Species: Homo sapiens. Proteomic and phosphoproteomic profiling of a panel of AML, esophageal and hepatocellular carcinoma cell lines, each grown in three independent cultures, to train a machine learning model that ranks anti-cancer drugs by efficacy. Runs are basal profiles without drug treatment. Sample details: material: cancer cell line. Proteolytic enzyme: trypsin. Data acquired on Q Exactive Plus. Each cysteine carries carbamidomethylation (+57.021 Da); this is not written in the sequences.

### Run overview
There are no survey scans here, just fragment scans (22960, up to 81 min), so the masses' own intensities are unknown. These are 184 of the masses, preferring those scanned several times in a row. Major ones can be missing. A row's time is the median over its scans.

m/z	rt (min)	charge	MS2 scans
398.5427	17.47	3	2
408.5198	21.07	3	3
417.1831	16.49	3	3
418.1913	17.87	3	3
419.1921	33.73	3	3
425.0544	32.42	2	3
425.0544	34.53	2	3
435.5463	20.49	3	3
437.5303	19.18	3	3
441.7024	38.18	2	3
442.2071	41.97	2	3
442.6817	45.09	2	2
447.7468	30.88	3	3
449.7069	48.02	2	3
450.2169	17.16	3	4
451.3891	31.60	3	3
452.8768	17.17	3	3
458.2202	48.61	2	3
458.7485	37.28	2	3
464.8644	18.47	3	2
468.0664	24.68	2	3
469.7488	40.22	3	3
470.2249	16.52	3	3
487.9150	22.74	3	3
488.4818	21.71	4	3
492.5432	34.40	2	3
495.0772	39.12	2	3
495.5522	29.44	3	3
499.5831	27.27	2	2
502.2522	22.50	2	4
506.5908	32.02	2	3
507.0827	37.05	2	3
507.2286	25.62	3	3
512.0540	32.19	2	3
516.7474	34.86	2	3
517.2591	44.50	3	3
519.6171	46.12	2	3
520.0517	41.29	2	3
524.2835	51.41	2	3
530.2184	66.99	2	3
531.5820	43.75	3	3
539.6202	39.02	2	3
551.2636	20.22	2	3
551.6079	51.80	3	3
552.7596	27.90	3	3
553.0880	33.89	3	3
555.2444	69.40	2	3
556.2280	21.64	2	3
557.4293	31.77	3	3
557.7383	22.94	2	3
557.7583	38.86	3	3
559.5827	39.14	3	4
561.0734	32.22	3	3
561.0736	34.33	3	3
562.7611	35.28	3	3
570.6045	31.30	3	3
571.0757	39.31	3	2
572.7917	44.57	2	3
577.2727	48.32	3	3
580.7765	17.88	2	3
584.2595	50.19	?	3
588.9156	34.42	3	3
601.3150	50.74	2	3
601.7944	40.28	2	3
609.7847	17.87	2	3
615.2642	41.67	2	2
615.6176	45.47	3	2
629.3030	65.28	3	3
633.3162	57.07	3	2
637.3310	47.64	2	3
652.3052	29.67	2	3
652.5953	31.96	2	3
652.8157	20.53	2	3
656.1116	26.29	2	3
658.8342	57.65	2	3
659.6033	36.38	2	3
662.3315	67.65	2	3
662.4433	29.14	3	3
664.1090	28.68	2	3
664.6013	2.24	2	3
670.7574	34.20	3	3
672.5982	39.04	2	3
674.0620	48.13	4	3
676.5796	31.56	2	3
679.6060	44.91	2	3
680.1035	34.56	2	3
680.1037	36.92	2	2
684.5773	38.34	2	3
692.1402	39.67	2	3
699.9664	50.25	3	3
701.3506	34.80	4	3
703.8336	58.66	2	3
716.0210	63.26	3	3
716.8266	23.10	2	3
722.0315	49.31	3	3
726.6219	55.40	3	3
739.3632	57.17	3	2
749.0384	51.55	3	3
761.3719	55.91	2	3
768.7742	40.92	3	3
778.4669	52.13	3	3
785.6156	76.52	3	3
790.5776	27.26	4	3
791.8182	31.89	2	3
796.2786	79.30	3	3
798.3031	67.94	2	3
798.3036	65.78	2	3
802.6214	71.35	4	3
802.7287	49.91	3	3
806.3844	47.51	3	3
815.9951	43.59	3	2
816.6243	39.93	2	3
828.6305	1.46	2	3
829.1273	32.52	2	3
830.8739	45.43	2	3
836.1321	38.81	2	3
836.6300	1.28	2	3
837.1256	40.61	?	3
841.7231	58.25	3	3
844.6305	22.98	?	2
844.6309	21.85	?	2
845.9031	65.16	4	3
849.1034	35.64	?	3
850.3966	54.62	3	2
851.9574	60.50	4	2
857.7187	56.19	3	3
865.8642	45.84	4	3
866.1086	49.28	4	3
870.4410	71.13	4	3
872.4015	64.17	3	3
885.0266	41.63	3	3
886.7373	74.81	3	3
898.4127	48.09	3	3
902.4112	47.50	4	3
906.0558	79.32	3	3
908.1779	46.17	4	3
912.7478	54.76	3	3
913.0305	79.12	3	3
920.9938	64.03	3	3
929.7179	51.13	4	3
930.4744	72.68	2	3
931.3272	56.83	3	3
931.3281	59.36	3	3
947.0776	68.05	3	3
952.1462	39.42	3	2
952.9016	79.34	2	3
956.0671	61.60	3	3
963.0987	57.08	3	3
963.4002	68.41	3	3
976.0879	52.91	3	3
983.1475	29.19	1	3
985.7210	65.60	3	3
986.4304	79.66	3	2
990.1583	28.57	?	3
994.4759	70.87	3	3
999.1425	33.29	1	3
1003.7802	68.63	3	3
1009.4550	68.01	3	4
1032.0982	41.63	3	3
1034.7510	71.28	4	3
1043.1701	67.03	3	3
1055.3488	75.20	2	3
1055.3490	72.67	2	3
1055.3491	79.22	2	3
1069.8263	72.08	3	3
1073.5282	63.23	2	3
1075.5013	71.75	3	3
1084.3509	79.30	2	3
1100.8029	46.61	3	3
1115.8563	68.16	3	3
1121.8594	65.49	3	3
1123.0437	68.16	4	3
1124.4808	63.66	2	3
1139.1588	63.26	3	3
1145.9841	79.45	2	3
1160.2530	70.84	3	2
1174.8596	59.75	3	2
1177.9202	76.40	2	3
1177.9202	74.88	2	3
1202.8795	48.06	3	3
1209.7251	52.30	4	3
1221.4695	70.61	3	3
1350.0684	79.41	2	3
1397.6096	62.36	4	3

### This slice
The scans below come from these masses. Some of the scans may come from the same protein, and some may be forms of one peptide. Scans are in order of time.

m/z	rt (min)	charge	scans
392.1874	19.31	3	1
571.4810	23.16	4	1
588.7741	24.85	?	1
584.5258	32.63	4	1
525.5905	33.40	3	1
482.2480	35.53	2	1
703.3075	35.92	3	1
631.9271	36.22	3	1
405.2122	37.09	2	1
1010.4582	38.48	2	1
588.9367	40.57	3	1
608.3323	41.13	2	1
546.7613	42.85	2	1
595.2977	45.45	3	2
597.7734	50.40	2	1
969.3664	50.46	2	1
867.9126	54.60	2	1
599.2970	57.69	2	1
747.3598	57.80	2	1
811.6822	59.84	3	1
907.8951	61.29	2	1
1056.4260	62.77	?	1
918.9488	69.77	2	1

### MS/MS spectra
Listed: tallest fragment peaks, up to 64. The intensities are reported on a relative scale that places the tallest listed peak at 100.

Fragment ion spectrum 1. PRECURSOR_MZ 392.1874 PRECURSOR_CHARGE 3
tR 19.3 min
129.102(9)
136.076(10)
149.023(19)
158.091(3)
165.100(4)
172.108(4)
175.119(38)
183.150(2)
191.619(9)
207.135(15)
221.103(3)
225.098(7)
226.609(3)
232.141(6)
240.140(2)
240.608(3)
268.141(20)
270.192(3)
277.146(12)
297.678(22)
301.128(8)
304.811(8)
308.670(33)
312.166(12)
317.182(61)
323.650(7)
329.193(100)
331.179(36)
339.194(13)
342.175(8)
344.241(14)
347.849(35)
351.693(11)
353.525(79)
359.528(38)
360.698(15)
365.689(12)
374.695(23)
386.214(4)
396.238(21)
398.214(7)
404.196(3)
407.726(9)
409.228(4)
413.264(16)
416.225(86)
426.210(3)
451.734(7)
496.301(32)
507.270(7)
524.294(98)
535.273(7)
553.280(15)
Interpretation: RLGS[+79.9663]QHSPGR (prob. 99%)
Protein: Abl interactor 1 (ABI1, Q8IZP0)
Explained peaks:
- 175.119: y(1)
- 232.141: y(2)
- 329.193: y(3)
- 165.100: y(3) 2+
- 416.225: y(4)
- 553.280: y(5)
- 277.146: y(5) 2+
- 270.192: b(2)
- 158.091: y(1)-NH3
- 312.166: y(3)-NH3
- 398.214: y(4)-H2O
- 535.273: y(5)-H2O
- 268.141: y(5)-H2O 2+
- 404.196: y(8)-H3PO4 2+
- 396.238: b(4)-H3PO4
- 524.294: b(5)-H3PO4
- 331.179: b(6)-H3PO4 2+
- 374.695: b(7)-H3PO4 2+
- 451.734: b(9)-H3PO4 2+
- 359.528: prec-H3PO4 3+
- 225.098: int. HS

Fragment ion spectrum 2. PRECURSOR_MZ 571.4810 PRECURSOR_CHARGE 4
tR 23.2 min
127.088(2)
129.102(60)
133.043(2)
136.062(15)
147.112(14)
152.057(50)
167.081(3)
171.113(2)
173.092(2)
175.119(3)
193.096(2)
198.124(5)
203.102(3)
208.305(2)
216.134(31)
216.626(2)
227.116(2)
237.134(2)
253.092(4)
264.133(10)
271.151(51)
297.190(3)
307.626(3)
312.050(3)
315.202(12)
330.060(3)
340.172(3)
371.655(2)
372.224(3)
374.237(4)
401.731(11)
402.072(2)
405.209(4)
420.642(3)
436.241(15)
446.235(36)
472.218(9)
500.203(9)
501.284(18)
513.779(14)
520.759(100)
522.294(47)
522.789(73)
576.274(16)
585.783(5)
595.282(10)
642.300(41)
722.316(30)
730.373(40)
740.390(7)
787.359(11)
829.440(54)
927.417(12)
Interpretation: RNS[+79.9663]CNQCNEPRPEDSRPS (prob. 99%)
Protein: TATA-binding protein-associated factor 2N (TAF15, Q92804)
Explained peaks:
- 203.102: y(2)
- 446.235: y(4)
- 787.359: y(7)
- 520.759: y(9) 2+
- 642.300: y(11) 2+
- 722.316: y(12) 2+
- 271.151: b(2)
- 420.642: b(6) 2+
- 576.274: y(10)-H2O 2+
- 340.172: b(3)-H3PO4
- 500.203: b(4)-H3PO4
- 307.626: b(5)-H3PO4 2+
- 371.655: b(6)-H3PO4 2+
- 595.282: int. PRPED
- 133.043: imm C(cam)

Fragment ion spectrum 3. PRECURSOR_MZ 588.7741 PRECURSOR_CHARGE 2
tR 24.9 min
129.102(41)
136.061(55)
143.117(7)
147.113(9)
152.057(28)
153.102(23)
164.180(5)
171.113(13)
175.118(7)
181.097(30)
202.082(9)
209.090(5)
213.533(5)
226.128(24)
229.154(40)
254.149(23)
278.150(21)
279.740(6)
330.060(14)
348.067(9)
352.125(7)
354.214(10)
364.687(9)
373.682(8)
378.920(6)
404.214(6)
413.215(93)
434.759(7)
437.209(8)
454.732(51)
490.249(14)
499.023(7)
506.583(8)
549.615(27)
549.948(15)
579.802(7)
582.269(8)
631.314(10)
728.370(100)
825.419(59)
Interpretation: VAT[+79.9663]PPNQNQK (prob. 99%)
Protein: Transmembrane protein 214 (TMEM214, Q6NUQ4)
Explained peaks:
- 147.113: y(1)
- 631.314: y(5)
- 728.370: y(6)
- 364.687: y(6) 2+
- 825.419: y(7)
- 413.215: y(7) 2+
- 171.113: b(2)
- 352.125: b(3)
- 129.102: y(1)-H2O
- 454.732: y(8)-H3PO4 2+
- 490.249: y(9)-H3PO4 2+
- 153.102: b(2)-H2O
- 254.149: b(3)-H3PO4
- 143.117: a(2)

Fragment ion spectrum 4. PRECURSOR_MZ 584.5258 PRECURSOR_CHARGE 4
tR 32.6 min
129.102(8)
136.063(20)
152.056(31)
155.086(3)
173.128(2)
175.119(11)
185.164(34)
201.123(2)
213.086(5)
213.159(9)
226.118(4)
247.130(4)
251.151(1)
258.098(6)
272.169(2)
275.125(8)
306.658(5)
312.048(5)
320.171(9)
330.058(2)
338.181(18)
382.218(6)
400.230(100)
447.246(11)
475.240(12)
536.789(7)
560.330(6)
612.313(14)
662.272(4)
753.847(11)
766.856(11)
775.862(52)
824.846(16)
Interpretation: VLSLHHPPDRTSDST[+79.9663]PDPQR (prob. 35%); VLSLHHPPDRTS[+79.9663]DSTPDPQR (prob. 20%); VLSLHHPPDRTSDS[+79.9663]TPDPQR (prob. 20%); VLSLHHPPDRT[+79.9663]SDSTPDPQR (prob. 10%)
Protein: Nuclear pore complex protein Nup98-Nup96 (NUP98, P52948)
Explained peaks for the first candidate:
- 175.119: y(1)
- 400.230: y(3)
- 612.313: y(5)
- 306.658: y(5) 2+
- 824.846: y(14) 2+
- 213.159: b(2)
- 382.218: y(3)-H2O
- 775.862: y(14)-H3PO4 2+
- 185.164: a(2)
- 173.128: int. LS-CO
- 201.123: int. LS
- 213.086: int. PD
- 226.118: int. PQ
- 247.130: int. HH-CO
- 251.151: int. LH
- 275.125: int. HH
- 320.171: int. SLH-H2O
- 338.181: int. SLH
- 475.240: int. SLHH

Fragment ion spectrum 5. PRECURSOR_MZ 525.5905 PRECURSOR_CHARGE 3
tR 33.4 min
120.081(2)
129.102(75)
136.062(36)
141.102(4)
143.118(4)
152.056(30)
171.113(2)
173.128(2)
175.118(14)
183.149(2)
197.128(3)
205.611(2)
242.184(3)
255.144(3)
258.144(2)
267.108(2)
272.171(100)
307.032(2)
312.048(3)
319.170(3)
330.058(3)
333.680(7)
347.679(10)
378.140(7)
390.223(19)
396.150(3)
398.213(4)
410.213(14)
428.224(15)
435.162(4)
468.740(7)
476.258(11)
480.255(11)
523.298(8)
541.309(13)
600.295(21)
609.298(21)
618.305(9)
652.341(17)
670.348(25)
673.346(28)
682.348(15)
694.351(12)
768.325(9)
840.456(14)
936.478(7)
Interpretation: LKEEHGIELSS[+79.9663]PR (prob. 95%); LKEEHGIELS[+79.9663]SPR (prob. 5%)
Protein: Chromodomain-helicase-DNA-binding protein 2 (CHD2, O14647)
Explained peaks for the first candidate:
- 175.118: y(1)
- 272.171: y(2)
- 768.325: y(6)
- 242.184: b(2)
- 319.170: b(5) 2+
- 694.351: b(6)
- 347.679: b(6) 2+
- 936.478: b(8)
- 468.740: b(8) 2+
- 255.144: y(2)-NH3
- 428.224: y(4)-H3PO4
- 541.309: y(5)-H3PO4
- 670.348: y(6)-H3PO4
- 840.456: y(8)-H3PO4
- 618.305: y(11)-H3PO4 2+
- 682.348: y(12)-H3PO4 2+
- 143.118: int. GI-CO
- 171.113: int. GI
- 258.144: int. KE
- 267.108: int. EH
- 378.140: int. EEH-H2O
- 396.150: int. EEH

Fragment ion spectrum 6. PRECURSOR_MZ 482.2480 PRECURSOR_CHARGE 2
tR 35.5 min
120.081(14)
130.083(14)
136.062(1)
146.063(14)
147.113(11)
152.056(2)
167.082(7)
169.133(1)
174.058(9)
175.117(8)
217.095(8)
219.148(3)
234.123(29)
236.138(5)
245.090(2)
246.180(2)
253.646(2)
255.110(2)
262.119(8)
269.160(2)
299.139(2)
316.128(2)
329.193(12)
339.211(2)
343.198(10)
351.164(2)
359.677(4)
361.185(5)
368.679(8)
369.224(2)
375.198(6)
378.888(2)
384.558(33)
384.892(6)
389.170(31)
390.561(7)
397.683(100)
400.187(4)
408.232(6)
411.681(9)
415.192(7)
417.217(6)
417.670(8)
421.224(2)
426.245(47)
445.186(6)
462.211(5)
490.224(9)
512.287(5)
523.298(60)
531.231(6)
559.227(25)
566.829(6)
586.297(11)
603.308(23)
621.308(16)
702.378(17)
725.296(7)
Interpretation: NFVIDNNK (prob. 98%)
Protein: Cold shock domain-containing protein E1 (CSDE1, O75534)
Explained peaks:
- 147.113: y(1)
- 375.198: y(3)
- 490.224: y(4)
- 603.308: y(5)
- 702.378: y(6)
- 262.119: b(2)
- 361.185: b(3)
- 245.090: b(2)-NH3
- 234.123: a(2)
- 120.081: imm F

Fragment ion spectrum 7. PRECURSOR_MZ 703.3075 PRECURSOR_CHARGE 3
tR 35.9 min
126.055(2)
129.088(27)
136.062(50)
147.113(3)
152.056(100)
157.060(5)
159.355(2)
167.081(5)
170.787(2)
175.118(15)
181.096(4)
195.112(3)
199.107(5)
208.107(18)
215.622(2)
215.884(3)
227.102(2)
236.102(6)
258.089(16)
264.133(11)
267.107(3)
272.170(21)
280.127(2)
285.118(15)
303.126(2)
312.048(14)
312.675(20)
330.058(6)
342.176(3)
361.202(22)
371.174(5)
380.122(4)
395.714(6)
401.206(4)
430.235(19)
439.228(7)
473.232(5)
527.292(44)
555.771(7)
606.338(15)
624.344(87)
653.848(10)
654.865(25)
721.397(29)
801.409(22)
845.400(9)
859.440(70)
Interpretation: AGSSPCLGSSSAASS[+79.9663]PPPPASR (prob. 80%); AGSSPCLGSSSAAS[+79.9663]SPPPPASR (prob. 10%)
Protein: Helicase SRCAP (SRCAP, Q6ZRS2)
Explained peaks for the first candidate:
- 175.118: y(1)
- 430.235: y(4)
- 215.622: y(4) 2+
- 527.292: y(5)
- 624.344: y(6)
- 312.675: y(6) 2+
- 721.397: y(7)
- 361.202: y(7) 2+
- 303.126: b(4)
- 606.338: y(6)-H2O
- 395.714: y(8)-H3PO4 2+
- 439.228: y(9)-H3PO4 2+
- 285.118: b(4)-H2O
- 371.174: int. PCL

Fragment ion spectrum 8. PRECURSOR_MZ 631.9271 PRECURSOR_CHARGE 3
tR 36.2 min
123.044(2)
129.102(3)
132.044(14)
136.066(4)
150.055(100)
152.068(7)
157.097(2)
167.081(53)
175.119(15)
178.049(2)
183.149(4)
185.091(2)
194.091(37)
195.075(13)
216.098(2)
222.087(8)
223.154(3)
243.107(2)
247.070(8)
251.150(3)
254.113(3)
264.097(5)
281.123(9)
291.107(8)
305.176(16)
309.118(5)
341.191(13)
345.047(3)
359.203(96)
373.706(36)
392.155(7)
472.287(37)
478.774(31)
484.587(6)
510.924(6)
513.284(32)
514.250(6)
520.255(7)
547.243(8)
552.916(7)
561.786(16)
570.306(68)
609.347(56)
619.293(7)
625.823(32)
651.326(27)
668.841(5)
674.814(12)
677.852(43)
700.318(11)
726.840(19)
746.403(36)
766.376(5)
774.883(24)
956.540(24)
Interpretation: not identified

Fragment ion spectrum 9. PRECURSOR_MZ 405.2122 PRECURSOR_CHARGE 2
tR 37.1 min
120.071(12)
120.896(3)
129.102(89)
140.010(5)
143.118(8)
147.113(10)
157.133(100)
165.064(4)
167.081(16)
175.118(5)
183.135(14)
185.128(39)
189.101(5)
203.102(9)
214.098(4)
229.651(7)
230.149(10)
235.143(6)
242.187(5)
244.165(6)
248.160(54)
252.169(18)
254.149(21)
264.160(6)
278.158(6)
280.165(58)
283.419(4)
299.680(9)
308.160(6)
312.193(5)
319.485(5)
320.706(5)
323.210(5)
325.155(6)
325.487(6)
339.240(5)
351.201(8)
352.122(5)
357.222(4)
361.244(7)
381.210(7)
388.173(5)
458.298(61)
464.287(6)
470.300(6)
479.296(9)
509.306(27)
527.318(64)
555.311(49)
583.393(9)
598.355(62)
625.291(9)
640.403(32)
Interpretation: IAS[+79.9663]PITK (prob. 40%); IAS[+79.9663]IPTK (prob. 35%)
Explained peaks for the first candidate:
- 147.113: y(1)
- 248.160: y(2)
- 361.244: y(3)
- 458.298: y(4)
- 229.651: y(4) 2+
- 625.291: y(5)
- 185.128: b(2)
- 352.122: b(3)
- 129.102: y(1)-H2O
- 230.149: y(2)-H2O
- 527.318: y(5)-H3PO4
- 264.160: y(5)-H3PO4 2+
- 598.355: y(6)-H3PO4
- 299.680: y(6)-H3PO4 2+
- 254.149: b(3)-H3PO4
- 351.201: b(4)-H3PO4
- 464.287: b(5)-H3PO4
- 157.133: a(2)
- 312.193: int. PIT

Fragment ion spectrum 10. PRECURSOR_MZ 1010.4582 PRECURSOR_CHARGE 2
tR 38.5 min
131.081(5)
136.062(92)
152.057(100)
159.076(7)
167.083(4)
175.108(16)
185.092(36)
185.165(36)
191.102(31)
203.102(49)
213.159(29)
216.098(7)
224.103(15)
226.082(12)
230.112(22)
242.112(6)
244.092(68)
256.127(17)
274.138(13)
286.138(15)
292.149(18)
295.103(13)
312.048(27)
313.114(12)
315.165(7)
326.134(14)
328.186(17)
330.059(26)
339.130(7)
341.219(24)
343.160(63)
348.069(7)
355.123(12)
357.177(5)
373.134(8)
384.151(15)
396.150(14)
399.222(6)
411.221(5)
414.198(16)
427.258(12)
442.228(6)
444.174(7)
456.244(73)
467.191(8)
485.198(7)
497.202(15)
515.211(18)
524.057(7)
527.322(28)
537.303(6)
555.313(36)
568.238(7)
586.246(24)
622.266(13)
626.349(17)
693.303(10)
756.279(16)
Interpretation: LVQDVANNTNEEAGDGTTTA (prob. 90%)
Protein: 60 kDa heat shock protein, mitochondrial (HSPD1, P10809)
Explained peaks:
- 191.102: y(2)
- 292.149: y(3)
- 622.266: y(7)
- 693.303: y(8)
- 213.159: b(2)
- 341.219: b(3)
- 456.244: b(4)
- 555.313: b(5)
- 626.349: b(6)
- 274.138: y(3)-H2O
- 537.303: b(5)-H2O
- 185.165: a(2)
- 244.092: int. AGD
- 286.138: int. DVA
- 343.160: int. VQD
- 355.123: int. NEE-H2O
- 373.134: int. NEE
- 414.198: int. QDVA
- 442.228: int. VQDV
- 444.174: int. NEEA

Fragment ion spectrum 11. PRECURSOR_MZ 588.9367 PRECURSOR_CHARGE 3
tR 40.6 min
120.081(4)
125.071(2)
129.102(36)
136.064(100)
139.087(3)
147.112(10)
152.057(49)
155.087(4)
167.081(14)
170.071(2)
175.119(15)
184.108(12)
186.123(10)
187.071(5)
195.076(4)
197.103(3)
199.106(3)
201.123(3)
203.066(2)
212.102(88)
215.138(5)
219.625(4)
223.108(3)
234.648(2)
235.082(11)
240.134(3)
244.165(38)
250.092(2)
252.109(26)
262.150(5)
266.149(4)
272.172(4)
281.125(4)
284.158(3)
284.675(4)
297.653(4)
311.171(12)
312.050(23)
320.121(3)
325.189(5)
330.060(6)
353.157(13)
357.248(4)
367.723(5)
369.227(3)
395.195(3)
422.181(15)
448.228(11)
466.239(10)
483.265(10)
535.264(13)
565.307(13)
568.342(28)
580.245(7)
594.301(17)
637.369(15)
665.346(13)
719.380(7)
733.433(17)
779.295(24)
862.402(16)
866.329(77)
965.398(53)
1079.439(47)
Interpretation: NHTLQADSYS[+79.9663]PNLPK (prob. 75%); NHTLQADS[+79.9663]YSPNLPK (prob. 20%); NHTLQADSY[+79.9663]SPNLPK (prob. 5%)
Protein: Tyrosine-protein phosphatase non-receptor type 22 (PTPN22, Q9Y2R2)
Explained peaks for the first candidate:
- 147.112: y(1)
- 244.165: y(2)
- 357.248: y(3)
- 568.342: y(5)
- 284.675: y(5) 2+
- 252.109: b(2)
- 353.157: b(3)
- 466.239: b(4)
- 594.301: b(5)
- 297.653: b(5) 2+
- 129.102: y(1)-H2O
- 637.369: y(6)-H3PO4
- 235.082: b(2)-NH3
- 448.228: b(4)-H2O
- 325.189: int. PNL

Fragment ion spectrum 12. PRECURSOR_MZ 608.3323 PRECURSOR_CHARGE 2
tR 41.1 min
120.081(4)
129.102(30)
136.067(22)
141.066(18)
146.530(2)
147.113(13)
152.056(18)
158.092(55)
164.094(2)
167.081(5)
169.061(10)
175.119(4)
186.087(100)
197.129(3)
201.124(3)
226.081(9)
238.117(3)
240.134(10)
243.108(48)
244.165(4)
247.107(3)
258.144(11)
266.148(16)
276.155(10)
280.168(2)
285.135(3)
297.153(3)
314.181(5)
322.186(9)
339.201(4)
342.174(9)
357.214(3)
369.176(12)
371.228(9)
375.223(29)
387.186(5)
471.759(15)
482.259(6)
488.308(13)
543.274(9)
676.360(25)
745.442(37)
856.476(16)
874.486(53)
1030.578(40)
Interpretation: NAGVEGSLIVEK (prob. 99%)
Protein: 60 kDa heat shock protein, mitochondrial (HSPD1, P10809)
Explained peaks:
- 147.113: y(1)
- 276.155: y(2)
- 375.223: y(3)
- 488.308: y(4)
- 745.442: y(7)
- 874.486: y(8)
- 1030.578: y(10)
- 186.087: b(2)
- 243.108: b(3)
- 342.174: b(4)
- 129.102: y(1)-H2O
- 258.144: y(2)-H2O
- 357.214: y(3)-H2O
- 856.476: y(8)-H2O
- 169.061: b(2)-NH3
- 226.081: b(3)-NH3
- 158.092: a(2)
- 314.181: a(4)
- 201.124: int. SL
- 371.228: int. GSLI
- 387.186: int. EGSL

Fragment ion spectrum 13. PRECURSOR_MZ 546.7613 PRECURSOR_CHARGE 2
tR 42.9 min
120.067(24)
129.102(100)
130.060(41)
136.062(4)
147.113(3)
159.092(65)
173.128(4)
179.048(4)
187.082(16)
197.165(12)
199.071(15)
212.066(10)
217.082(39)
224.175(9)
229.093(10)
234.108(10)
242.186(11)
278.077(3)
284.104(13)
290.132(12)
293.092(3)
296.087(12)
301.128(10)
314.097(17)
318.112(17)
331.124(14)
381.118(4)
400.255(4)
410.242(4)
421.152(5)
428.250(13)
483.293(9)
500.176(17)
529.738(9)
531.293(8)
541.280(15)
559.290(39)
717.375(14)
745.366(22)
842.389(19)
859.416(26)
Interpretation: KLGEMWNNT (prob. 99%)
Protein: High mobility group protein B1 (HMGB1, P09429) (or a close relative)
Explained peaks:
- 120.067: y(1)
- 234.108: y(2)
- 242.186: b(2)
- 428.250: b(4)
- 559.290: b(5)
- 745.366: b(6)
- 859.416: b(7)
- 217.082: y(2)-NH3
- 331.124: y(3)-NH3
- 224.175: b(2)-H2O
- 410.242: b(4)-H2O
- 541.280: b(5)-H2O
- 842.389: b(7)-NH3
- 400.255: a(4)
- 531.293: a(5)
- 717.375: a(6)
- 229.093: int. NN
- 301.128: int. WN
- 318.112: int. GEM
- 159.092: imm W

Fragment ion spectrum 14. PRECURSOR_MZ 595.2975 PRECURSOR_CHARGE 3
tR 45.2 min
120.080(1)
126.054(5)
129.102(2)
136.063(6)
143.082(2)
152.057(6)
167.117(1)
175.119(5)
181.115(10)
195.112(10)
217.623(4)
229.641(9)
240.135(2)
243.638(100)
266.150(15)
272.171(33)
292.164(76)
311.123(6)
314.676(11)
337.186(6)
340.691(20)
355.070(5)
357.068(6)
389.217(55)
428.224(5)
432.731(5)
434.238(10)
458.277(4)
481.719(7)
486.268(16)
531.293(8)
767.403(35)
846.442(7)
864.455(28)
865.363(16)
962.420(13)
Interpretation: AAPPPPPPPPPLESS[+79.9663]PR (prob. 75%); AAPPPPPPPPPLES[+79.9663]SPR (prob. 25%)
Protein: E3 ubiquitin-protein ligase UBR4 (UBR4, Q5T4S7)
Explained peaks for the first candidate:
- 175.119: y(1)
- 272.171: y(2)
- 962.420: y(8)
- 481.719: y(8) 2+
- 143.082: b(2)
- 240.135: b(3)
- 337.186: b(4)
- 434.238: b(5)
- 531.293: b(6)
- 428.224: y(4)-H3PO4
- 767.403: y(7)-H3PO4
- 864.455: y(8)-H3PO4
- 432.731: y(8)-H3PO4 2+
- 266.150: int. APP
- 292.164: int. PPP
- 389.217: int. PPPP
- 486.268: int. PPPPP

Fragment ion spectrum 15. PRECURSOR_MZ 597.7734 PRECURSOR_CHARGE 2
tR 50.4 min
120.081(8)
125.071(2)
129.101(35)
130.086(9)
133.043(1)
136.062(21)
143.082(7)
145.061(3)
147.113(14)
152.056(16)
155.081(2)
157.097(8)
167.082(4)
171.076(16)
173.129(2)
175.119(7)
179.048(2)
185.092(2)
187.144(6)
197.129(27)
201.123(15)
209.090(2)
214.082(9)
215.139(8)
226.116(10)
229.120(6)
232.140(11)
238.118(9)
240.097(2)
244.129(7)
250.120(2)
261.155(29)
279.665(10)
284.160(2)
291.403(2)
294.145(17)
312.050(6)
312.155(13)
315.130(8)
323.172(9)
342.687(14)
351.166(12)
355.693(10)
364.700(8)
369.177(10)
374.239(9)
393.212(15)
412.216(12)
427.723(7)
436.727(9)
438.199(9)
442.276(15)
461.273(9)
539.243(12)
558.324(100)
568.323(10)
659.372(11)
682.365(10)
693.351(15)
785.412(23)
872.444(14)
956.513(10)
Interpretation: [-17.0265]-QLSGS[+79.9663]TPSLNK (prob. 98%)
Protein: Protein furry homolog (FRY, Q5TBA9)
Explained peaks:
- 147.113: y(1)
- 261.155: y(2)
- 374.239: y(3)
- 461.273: y(4)
- 558.324: y(5)
- 279.665: y(5) 2+
- 659.372: y(6)
- 312.155: b(3)
- 369.177: b(4)
- 129.101: y(1)-H2O
- 130.086: y(1)-NH3
- 244.129: y(2)-NH3
- 364.700: y(7)-H3PO4 2+
- 785.412: y(8)-H3PO4
- 393.212: y(8)-H3PO4 2+
- 872.444: y(9)-H3PO4
- 436.727: y(9)-H3PO4 2+
- 294.145: b(3)-H2O
- 351.166: b(4)-H2O
- 438.199: b(5)-H3PO4
- 539.243: b(6)-H3PO4
- 197.129: a(2)
- 284.160: a(3)
- 145.061: int. SG
- 157.097: int. PS-CO
- 167.082: int. PS-H2O
- 173.129: int. LS-CO
- 185.092: int. PS
- 201.123: int. LS
- 412.216: int. PSLN

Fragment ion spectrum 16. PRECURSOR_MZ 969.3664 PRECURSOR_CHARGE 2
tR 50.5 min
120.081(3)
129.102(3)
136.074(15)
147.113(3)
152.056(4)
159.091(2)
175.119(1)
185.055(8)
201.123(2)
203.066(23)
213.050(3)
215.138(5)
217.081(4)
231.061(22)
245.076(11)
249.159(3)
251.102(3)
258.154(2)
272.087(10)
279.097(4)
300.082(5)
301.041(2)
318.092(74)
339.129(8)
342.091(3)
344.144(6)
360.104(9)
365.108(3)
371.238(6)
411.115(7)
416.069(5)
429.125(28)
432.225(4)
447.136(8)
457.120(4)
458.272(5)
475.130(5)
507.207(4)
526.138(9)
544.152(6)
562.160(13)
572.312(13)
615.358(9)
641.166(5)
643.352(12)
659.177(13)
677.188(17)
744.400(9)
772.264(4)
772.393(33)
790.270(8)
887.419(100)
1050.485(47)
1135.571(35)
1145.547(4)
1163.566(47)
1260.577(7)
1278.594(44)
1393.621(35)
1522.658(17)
Interpretation: RTLSNAEDYLDDEDS[+79.9663]D (prob. 99%)
Protein: Osteoclast-stimulating factor 1 (OSTF1, Q92882)
Explained peaks:
- 301.041: y(2)
- 416.069: y(3)
- 258.154: b(2)
- 371.238: b(3)
- 458.272: b(4)
- 572.312: b(5)
- 643.352: b(6)
- 772.393: b(7)
- 887.419: b(8)
- 1050.485: b(9)
- 1163.566: b(10)
- 1278.594: b(11)
- 1393.621: b(12)
- 1522.658: b(13)
- 203.066: y(2)-H3PO4
- 318.092: y(3)-H3PO4
- 447.136: y(4)-H3PO4
- 562.160: y(5)-H3PO4
- 677.188: y(6)-H3PO4
- 790.270: y(7)-H3PO4
- 1145.547: b(10)-H2O
- 1260.577: b(11)-H2O
- 615.358: a(6)
- 744.400: a(7)
- 1135.571: a(10)
- 201.123: int. LS
- 215.138: int. TL
- 217.081: int. ED-CO
- 231.061: int. DD
- 245.076: int. ED
- 251.102: int. DY-CO
- 279.097: int. DY
- 342.091: int. DDE-H2O
- 344.144: int. LDD
- 360.104: int. DDE
- 475.130: int. DDED
- 507.207: int. DYLD
- 136.074: imm Y

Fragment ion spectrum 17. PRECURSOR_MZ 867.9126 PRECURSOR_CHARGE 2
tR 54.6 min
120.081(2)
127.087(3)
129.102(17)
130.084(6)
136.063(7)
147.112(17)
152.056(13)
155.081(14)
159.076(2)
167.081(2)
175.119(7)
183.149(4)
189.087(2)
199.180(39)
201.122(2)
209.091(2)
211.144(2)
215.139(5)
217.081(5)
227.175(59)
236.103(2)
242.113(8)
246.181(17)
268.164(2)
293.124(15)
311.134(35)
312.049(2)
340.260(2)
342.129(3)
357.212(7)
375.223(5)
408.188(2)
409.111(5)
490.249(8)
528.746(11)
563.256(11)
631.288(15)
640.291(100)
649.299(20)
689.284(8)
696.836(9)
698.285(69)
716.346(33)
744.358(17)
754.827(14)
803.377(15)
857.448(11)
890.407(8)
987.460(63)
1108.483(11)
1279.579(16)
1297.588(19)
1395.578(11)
Interpretation: LLLPGSS[+79.9663]PSSPEDEVK (prob. 90%); LLLPGS[+79.9663]SPSSPEDEVK (prob. 5%)
Protein: Protein furry homolog (FRY, Q5TBA9)
Explained peaks for the first candidate:
- 147.112: y(1)
- 246.181: y(2)
- 375.223: y(3)
- 490.249: y(4)
- 716.346: y(6)
- 803.377: y(7)
- 890.407: y(8)
- 987.460: y(9)
- 698.285: y(13) 2+
- 754.827: y(14) 2+
- 227.175: b(2)
- 340.260: b(3)
- 129.102: y(1)-H2O
- 130.084: y(1)-NH3
- 357.212: y(3)-H2O
- 528.746: y(10)-H3PO4 2+
- 1297.588: y(13)-H3PO4
- 649.299: y(13)-H3PO4 2+
- 689.284: y(13)-H2O 2+
- 199.180: a(2)
- 127.087: int. PG-CO
- 155.081: int. PG
- 183.149: int. LP-CO
- 211.144: int. LP
- 242.113: int. PGS
- 268.164: int. LPG
- 342.129: int. PED
- 409.111: int. PGSS[+79.9663]

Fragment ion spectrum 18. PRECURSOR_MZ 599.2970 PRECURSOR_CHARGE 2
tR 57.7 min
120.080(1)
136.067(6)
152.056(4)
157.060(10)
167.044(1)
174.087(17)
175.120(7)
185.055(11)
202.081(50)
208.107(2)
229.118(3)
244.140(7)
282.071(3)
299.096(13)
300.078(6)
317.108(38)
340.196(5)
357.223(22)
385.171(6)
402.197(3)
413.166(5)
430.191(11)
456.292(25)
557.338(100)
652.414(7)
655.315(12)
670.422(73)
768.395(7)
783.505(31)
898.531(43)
Interpretation: NSDLLTVLS[+79.9663]R (prob. 99%)
Protein: Protein furry homolog (FRY, Q5TBA9)
Explained peaks:
- 175.120: y(1)
- 655.315: y(5)
- 768.395: y(6)
- 202.081: b(2)
- 317.108: b(3)
- 430.191: b(4)
- 244.140: y(2)-H3PO4
- 357.223: y(3)-H3PO4
- 456.292: y(4)-H3PO4
- 557.338: y(5)-H3PO4
- 670.422: y(6)-H3PO4
- 783.505: y(7)-H3PO4
- 898.531: y(8)-H3PO4
- 185.055: b(2)-NH3
- 299.096: b(3)-H2O
- 300.078: b(3)-NH3
- 413.166: b(4)-NH3
- 174.087: a(2)
- 402.197: a(4)
- 229.118: int. DL

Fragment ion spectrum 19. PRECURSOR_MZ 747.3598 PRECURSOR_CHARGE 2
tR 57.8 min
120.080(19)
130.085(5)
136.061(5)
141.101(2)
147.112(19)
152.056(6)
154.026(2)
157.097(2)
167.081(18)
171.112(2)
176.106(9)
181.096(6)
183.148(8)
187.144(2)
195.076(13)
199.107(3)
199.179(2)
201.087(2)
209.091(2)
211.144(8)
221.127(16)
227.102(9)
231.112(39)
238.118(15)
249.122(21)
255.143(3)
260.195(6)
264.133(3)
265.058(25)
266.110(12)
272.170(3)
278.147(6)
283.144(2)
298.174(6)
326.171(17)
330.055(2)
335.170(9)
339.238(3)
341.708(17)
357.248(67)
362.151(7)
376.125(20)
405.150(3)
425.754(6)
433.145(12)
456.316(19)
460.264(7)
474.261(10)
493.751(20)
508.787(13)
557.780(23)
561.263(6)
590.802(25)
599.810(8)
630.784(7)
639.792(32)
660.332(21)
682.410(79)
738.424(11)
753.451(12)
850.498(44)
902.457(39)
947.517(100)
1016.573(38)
Interpretation: FTMPS[+79.9663]PAPEVPLK (prob. 99%)
Protein: Nuclear pore complex protein Nup98-Nup96 (NUP98, P52948)
Explained peaks:
- 147.112: y(1)
- 260.195: y(2)
- 357.248: y(3)
- 456.316: y(4)
- 682.410: y(6)
- 341.708: y(6) 2+
- 753.451: y(7)
- 850.498: y(8)
- 425.754: y(8) 2+
- 557.780: y(10) 2+
- 249.122: b(2)
- 130.085: y(1)-NH3
- 339.238: y(3)-H2O
- 460.264: y(9)-H3PO4 2+
- 1016.573: y(10)-H3PO4
- 508.787: y(10)-H3PO4 2+
- 231.112: b(2)-H2O
- 362.151: b(3)-H2O
- 221.127: a(2)
- 183.148: int. PL-CO
- 199.107: int. PE-CO
- 209.091: int. PE-H2O
- 211.144: int. PL
- 227.102: int. PE
- 265.058: int. PS[+79.9663]
- 326.171: int. PEV
- 433.145: int. PS[+79.9663]PA
- 120.080: imm F

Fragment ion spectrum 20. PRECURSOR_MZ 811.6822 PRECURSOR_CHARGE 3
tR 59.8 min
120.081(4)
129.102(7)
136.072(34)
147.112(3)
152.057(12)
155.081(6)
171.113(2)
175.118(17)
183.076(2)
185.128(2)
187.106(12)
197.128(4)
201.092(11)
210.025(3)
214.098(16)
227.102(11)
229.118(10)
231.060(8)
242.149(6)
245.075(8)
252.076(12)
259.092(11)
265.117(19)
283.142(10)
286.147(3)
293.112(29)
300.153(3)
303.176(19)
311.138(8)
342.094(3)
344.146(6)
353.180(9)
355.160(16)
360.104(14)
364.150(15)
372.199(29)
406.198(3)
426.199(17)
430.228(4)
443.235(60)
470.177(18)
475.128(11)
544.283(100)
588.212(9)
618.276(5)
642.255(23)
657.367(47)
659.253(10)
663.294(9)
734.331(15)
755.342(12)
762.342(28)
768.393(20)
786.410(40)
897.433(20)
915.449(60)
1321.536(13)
Interpretation: YEAEGLALDDEDVEELTAS[+79.9663]QR (prob. 99%)
Protein: DNA replication licensing factor MCM2 (MCM2, P49736)
Explained peaks:
- 175.118: y(1)
- 303.176: y(2)
- 470.177: y(3)
- 642.255: y(5)
- 755.342: y(6)
- 293.112: b(2)
- 364.150: b(3)
- 663.294: b(6)
- 734.331: b(7)
- 1321.536: b(12)
- 286.147: y(2)-NH3
- 372.199: y(3)-H3PO4
- 443.235: y(4)-H3PO4
- 544.283: y(5)-H3PO4
- 657.367: y(6)-H3PO4
- 786.410: y(7)-H3PO4
- 915.449: y(8)-H3PO4
- 265.117: a(2)
- 171.113: int. GL
- 185.128: int. LA
- 229.118: int. LD
- 231.060: int. DD
- 242.149: int. GLA
- 245.075: int. DE
- 259.092: int. EE
- 300.153: int. EGL
- 342.094: int. DDE-H2O
- 344.146: int. LDD
- 360.104: int. DDE
- 475.128: int. DDED

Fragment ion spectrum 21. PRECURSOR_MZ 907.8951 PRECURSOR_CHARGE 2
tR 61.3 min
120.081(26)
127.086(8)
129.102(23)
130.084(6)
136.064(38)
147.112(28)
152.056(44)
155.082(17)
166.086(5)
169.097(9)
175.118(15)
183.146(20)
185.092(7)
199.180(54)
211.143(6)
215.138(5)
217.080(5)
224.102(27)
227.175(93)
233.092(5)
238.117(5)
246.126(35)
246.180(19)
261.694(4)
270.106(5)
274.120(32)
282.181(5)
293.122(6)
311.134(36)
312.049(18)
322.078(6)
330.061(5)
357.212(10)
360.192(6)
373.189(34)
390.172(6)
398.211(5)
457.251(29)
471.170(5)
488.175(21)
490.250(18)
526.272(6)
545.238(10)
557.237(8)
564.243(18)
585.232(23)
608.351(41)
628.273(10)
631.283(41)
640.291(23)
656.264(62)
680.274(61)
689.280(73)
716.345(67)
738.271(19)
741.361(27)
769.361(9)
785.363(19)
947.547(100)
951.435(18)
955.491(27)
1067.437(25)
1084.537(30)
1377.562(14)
Compared with scan 17, the neutral mass is about 79.96 Da heavier. Shared peaks include that scan's b(2), y(1), y(2), y(4) and y(6). Moved by the same mass, divided by the ion's charge: scan 17's y(13) 2+ to 738.271.
Interpretation: LLLPGSS[+79.9663]PSS[+79.9663]PEDEVK (prob. 65%); LLLPGS[+79.9663]SPSS[+79.9663]PEDEVK (prob. 30%)
Protein: Protein furry homolog (FRY, Q5TBA9)
Explained peaks for the first candidate:
- 147.112: y(1)
- 246.180: y(2)
- 490.250: y(4)
- 716.345: y(6)
- 738.271: y(13) 2+
- 227.175: b(2)
- 129.102: y(1)-H2O
- 130.084: y(1)-NH3
- 357.212: y(3)-H2O
- 785.363: y(7)-H3PO4
- 1377.562: y(13)-H3PO4
- 689.280: y(13)-H3PO4 2+
- 199.180: a(2)
- 471.170: int. PEDE

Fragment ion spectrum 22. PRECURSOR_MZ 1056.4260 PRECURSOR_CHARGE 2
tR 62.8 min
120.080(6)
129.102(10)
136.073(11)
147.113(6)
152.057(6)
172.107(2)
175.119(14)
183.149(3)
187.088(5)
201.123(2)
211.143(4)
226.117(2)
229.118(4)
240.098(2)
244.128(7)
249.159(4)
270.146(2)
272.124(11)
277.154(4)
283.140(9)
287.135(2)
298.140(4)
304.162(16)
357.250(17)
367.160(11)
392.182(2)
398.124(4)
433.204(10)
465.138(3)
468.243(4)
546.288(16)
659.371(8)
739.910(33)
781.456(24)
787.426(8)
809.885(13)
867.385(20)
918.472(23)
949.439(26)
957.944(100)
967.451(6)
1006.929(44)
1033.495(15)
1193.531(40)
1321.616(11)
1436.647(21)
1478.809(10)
Interpretation: S[+79.9663]LDS[+79.9663]LDKCDMQILEER (prob. 99%)
Protein: Protein furry homolog (FRY, Q5TBA9)
Explained peaks:
- 175.119: y(1)
- 304.162: y(2)
- 433.204: y(3)
- 546.288: y(4)
- 659.371: y(5)
- 787.426: y(6)
- 918.472: y(7)
- 1033.495: y(8)
- 1193.531: y(9)
- 1321.616: y(10)
- 1436.647: y(11)
- 287.135: y(2)-NH3
- 809.885: y(13)-H3PO4 2+
- 298.140: b(3)-H3PO4
- 465.138: b(4)-H3PO4

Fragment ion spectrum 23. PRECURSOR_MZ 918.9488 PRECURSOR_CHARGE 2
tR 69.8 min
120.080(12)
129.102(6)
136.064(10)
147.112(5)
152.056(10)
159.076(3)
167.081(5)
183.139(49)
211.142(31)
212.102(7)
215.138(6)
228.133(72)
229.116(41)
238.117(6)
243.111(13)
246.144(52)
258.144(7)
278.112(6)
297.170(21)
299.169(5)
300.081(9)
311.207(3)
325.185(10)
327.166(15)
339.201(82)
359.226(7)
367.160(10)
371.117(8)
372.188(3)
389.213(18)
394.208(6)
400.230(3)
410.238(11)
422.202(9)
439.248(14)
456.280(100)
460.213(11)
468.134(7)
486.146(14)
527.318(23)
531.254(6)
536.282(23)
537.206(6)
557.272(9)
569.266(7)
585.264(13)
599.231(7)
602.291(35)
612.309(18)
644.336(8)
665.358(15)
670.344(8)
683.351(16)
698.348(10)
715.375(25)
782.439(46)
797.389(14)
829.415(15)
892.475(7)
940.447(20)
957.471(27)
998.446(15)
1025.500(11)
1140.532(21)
Interpretation: AAS[+79.9663]LNYLNQPSAAPLQV (prob. 99%)
Protein: Kinesin light chain 4 (KLC4, Q9NSK0)
Explained peaks:
- 246.144: y(2)
- 359.226: y(3)
- 456.280: y(4)
- 527.318: y(5)
- 782.439: y(8)
- 537.206: b(5)
- 228.133: y(2)-H2O
- 229.116: y(2)-NH3
- 212.102: b(3)-H3PO4
- 325.185: b(4)-H3PO4
- 602.291: b(6)-H3PO4
- 715.375: b(7)-H3PO4
- 829.415: b(8)-H3PO4
- 957.471: b(9)-H3PO4
- 327.166: int. PSAA
- 339.201: int. PLQ
- 410.238: int. APLQ

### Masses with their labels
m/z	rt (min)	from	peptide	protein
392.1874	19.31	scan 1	RLGS[+79.9663]QHSPGR	ABI1
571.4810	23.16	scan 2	RNS[+79.9663]CNQCNEPRPEDSRPS	TAF15
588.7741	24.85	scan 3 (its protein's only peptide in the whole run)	VAT[+79.9663]PPNQNQK	TMEM214 (rests on one peptide)
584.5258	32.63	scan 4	VLSLHHPPDRTSDST[+79.9663]PDPQR (site uncertain)	NUP98
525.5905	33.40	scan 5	LKEEHGIELSS[+79.9663]PR (site uncertain)	CHD2
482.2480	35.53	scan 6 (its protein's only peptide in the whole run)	NFVIDNNK	CSDE1 (rests on one peptide)
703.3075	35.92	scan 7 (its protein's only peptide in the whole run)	AGSSPCLGSSSAASS[+79.9663]PPPPASR (site uncertain)	SRCAP (rests on one peptide)
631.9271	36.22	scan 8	no label	-
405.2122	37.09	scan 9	IAS[+79.9663]PITK (only a guess)	-
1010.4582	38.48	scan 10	LVQDVANNTNEEAGDGTTTA	HSPD1
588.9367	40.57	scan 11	NHTLQADSYS[+79.9663]PNLPK (site uncertain)	PTPN22
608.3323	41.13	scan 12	NAGVEGSLIVEK	HSPD1
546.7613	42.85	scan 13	KLGEMWNNT	HMGB1 (or a close relative)
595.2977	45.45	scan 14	AAPPPPPPPPPLESS[+79.9663]PR (site uncertain)	UBR4
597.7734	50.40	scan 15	[-17.0265]-QLSGS[+79.9663]TPSLNK	FRY
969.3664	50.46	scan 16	RTLSNAEDYLDDEDS[+79.9663]D	OSTF1
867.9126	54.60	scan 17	LLLPGSS[+79.9663]PSSPEDEVK (site uncertain)	FRY
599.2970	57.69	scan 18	NSDLLTVLS[+79.9663]R	FRY
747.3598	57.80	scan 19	FTMPS[+79.9663]PAPEVPLK	NUP98
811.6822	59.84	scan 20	YEAEGLALDDEDVEELTAS[+79.9663]QR	MCM2
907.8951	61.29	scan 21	LLLPGSS[+79.9663]PSS[+79.9663]PEDEVK (site uncertain)	FRY
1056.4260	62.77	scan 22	S[+79.9663]LDS[+79.9663]LDKCDMQILEER	FRY
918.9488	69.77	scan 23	AAS[+79.9663]LNYLNQPSAAPLQV	KLC4

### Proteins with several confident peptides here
- Scans 4 and 19: 2 peptides of Nuclear pore complex protein Nup98-Nup96 (NUP98, P52948). These scans cover residues 1095-1107 and 1758-1777 of its 1817 residues.
- Scans 10 and 12: 2 peptides of 60 kDa heat shock protein, mitochondrial (HSPD1, P10809). These scans cover residues 97-116 and 482-493 of its 573 residues.
- Scans 15, 17, 18, 21 and 22: 4 peptides of Protein furry homolog (FRY, Q5TBA9). These scans cover residues 1374-1389, 1928-1937 and 2487-2513 of its 3013 residues.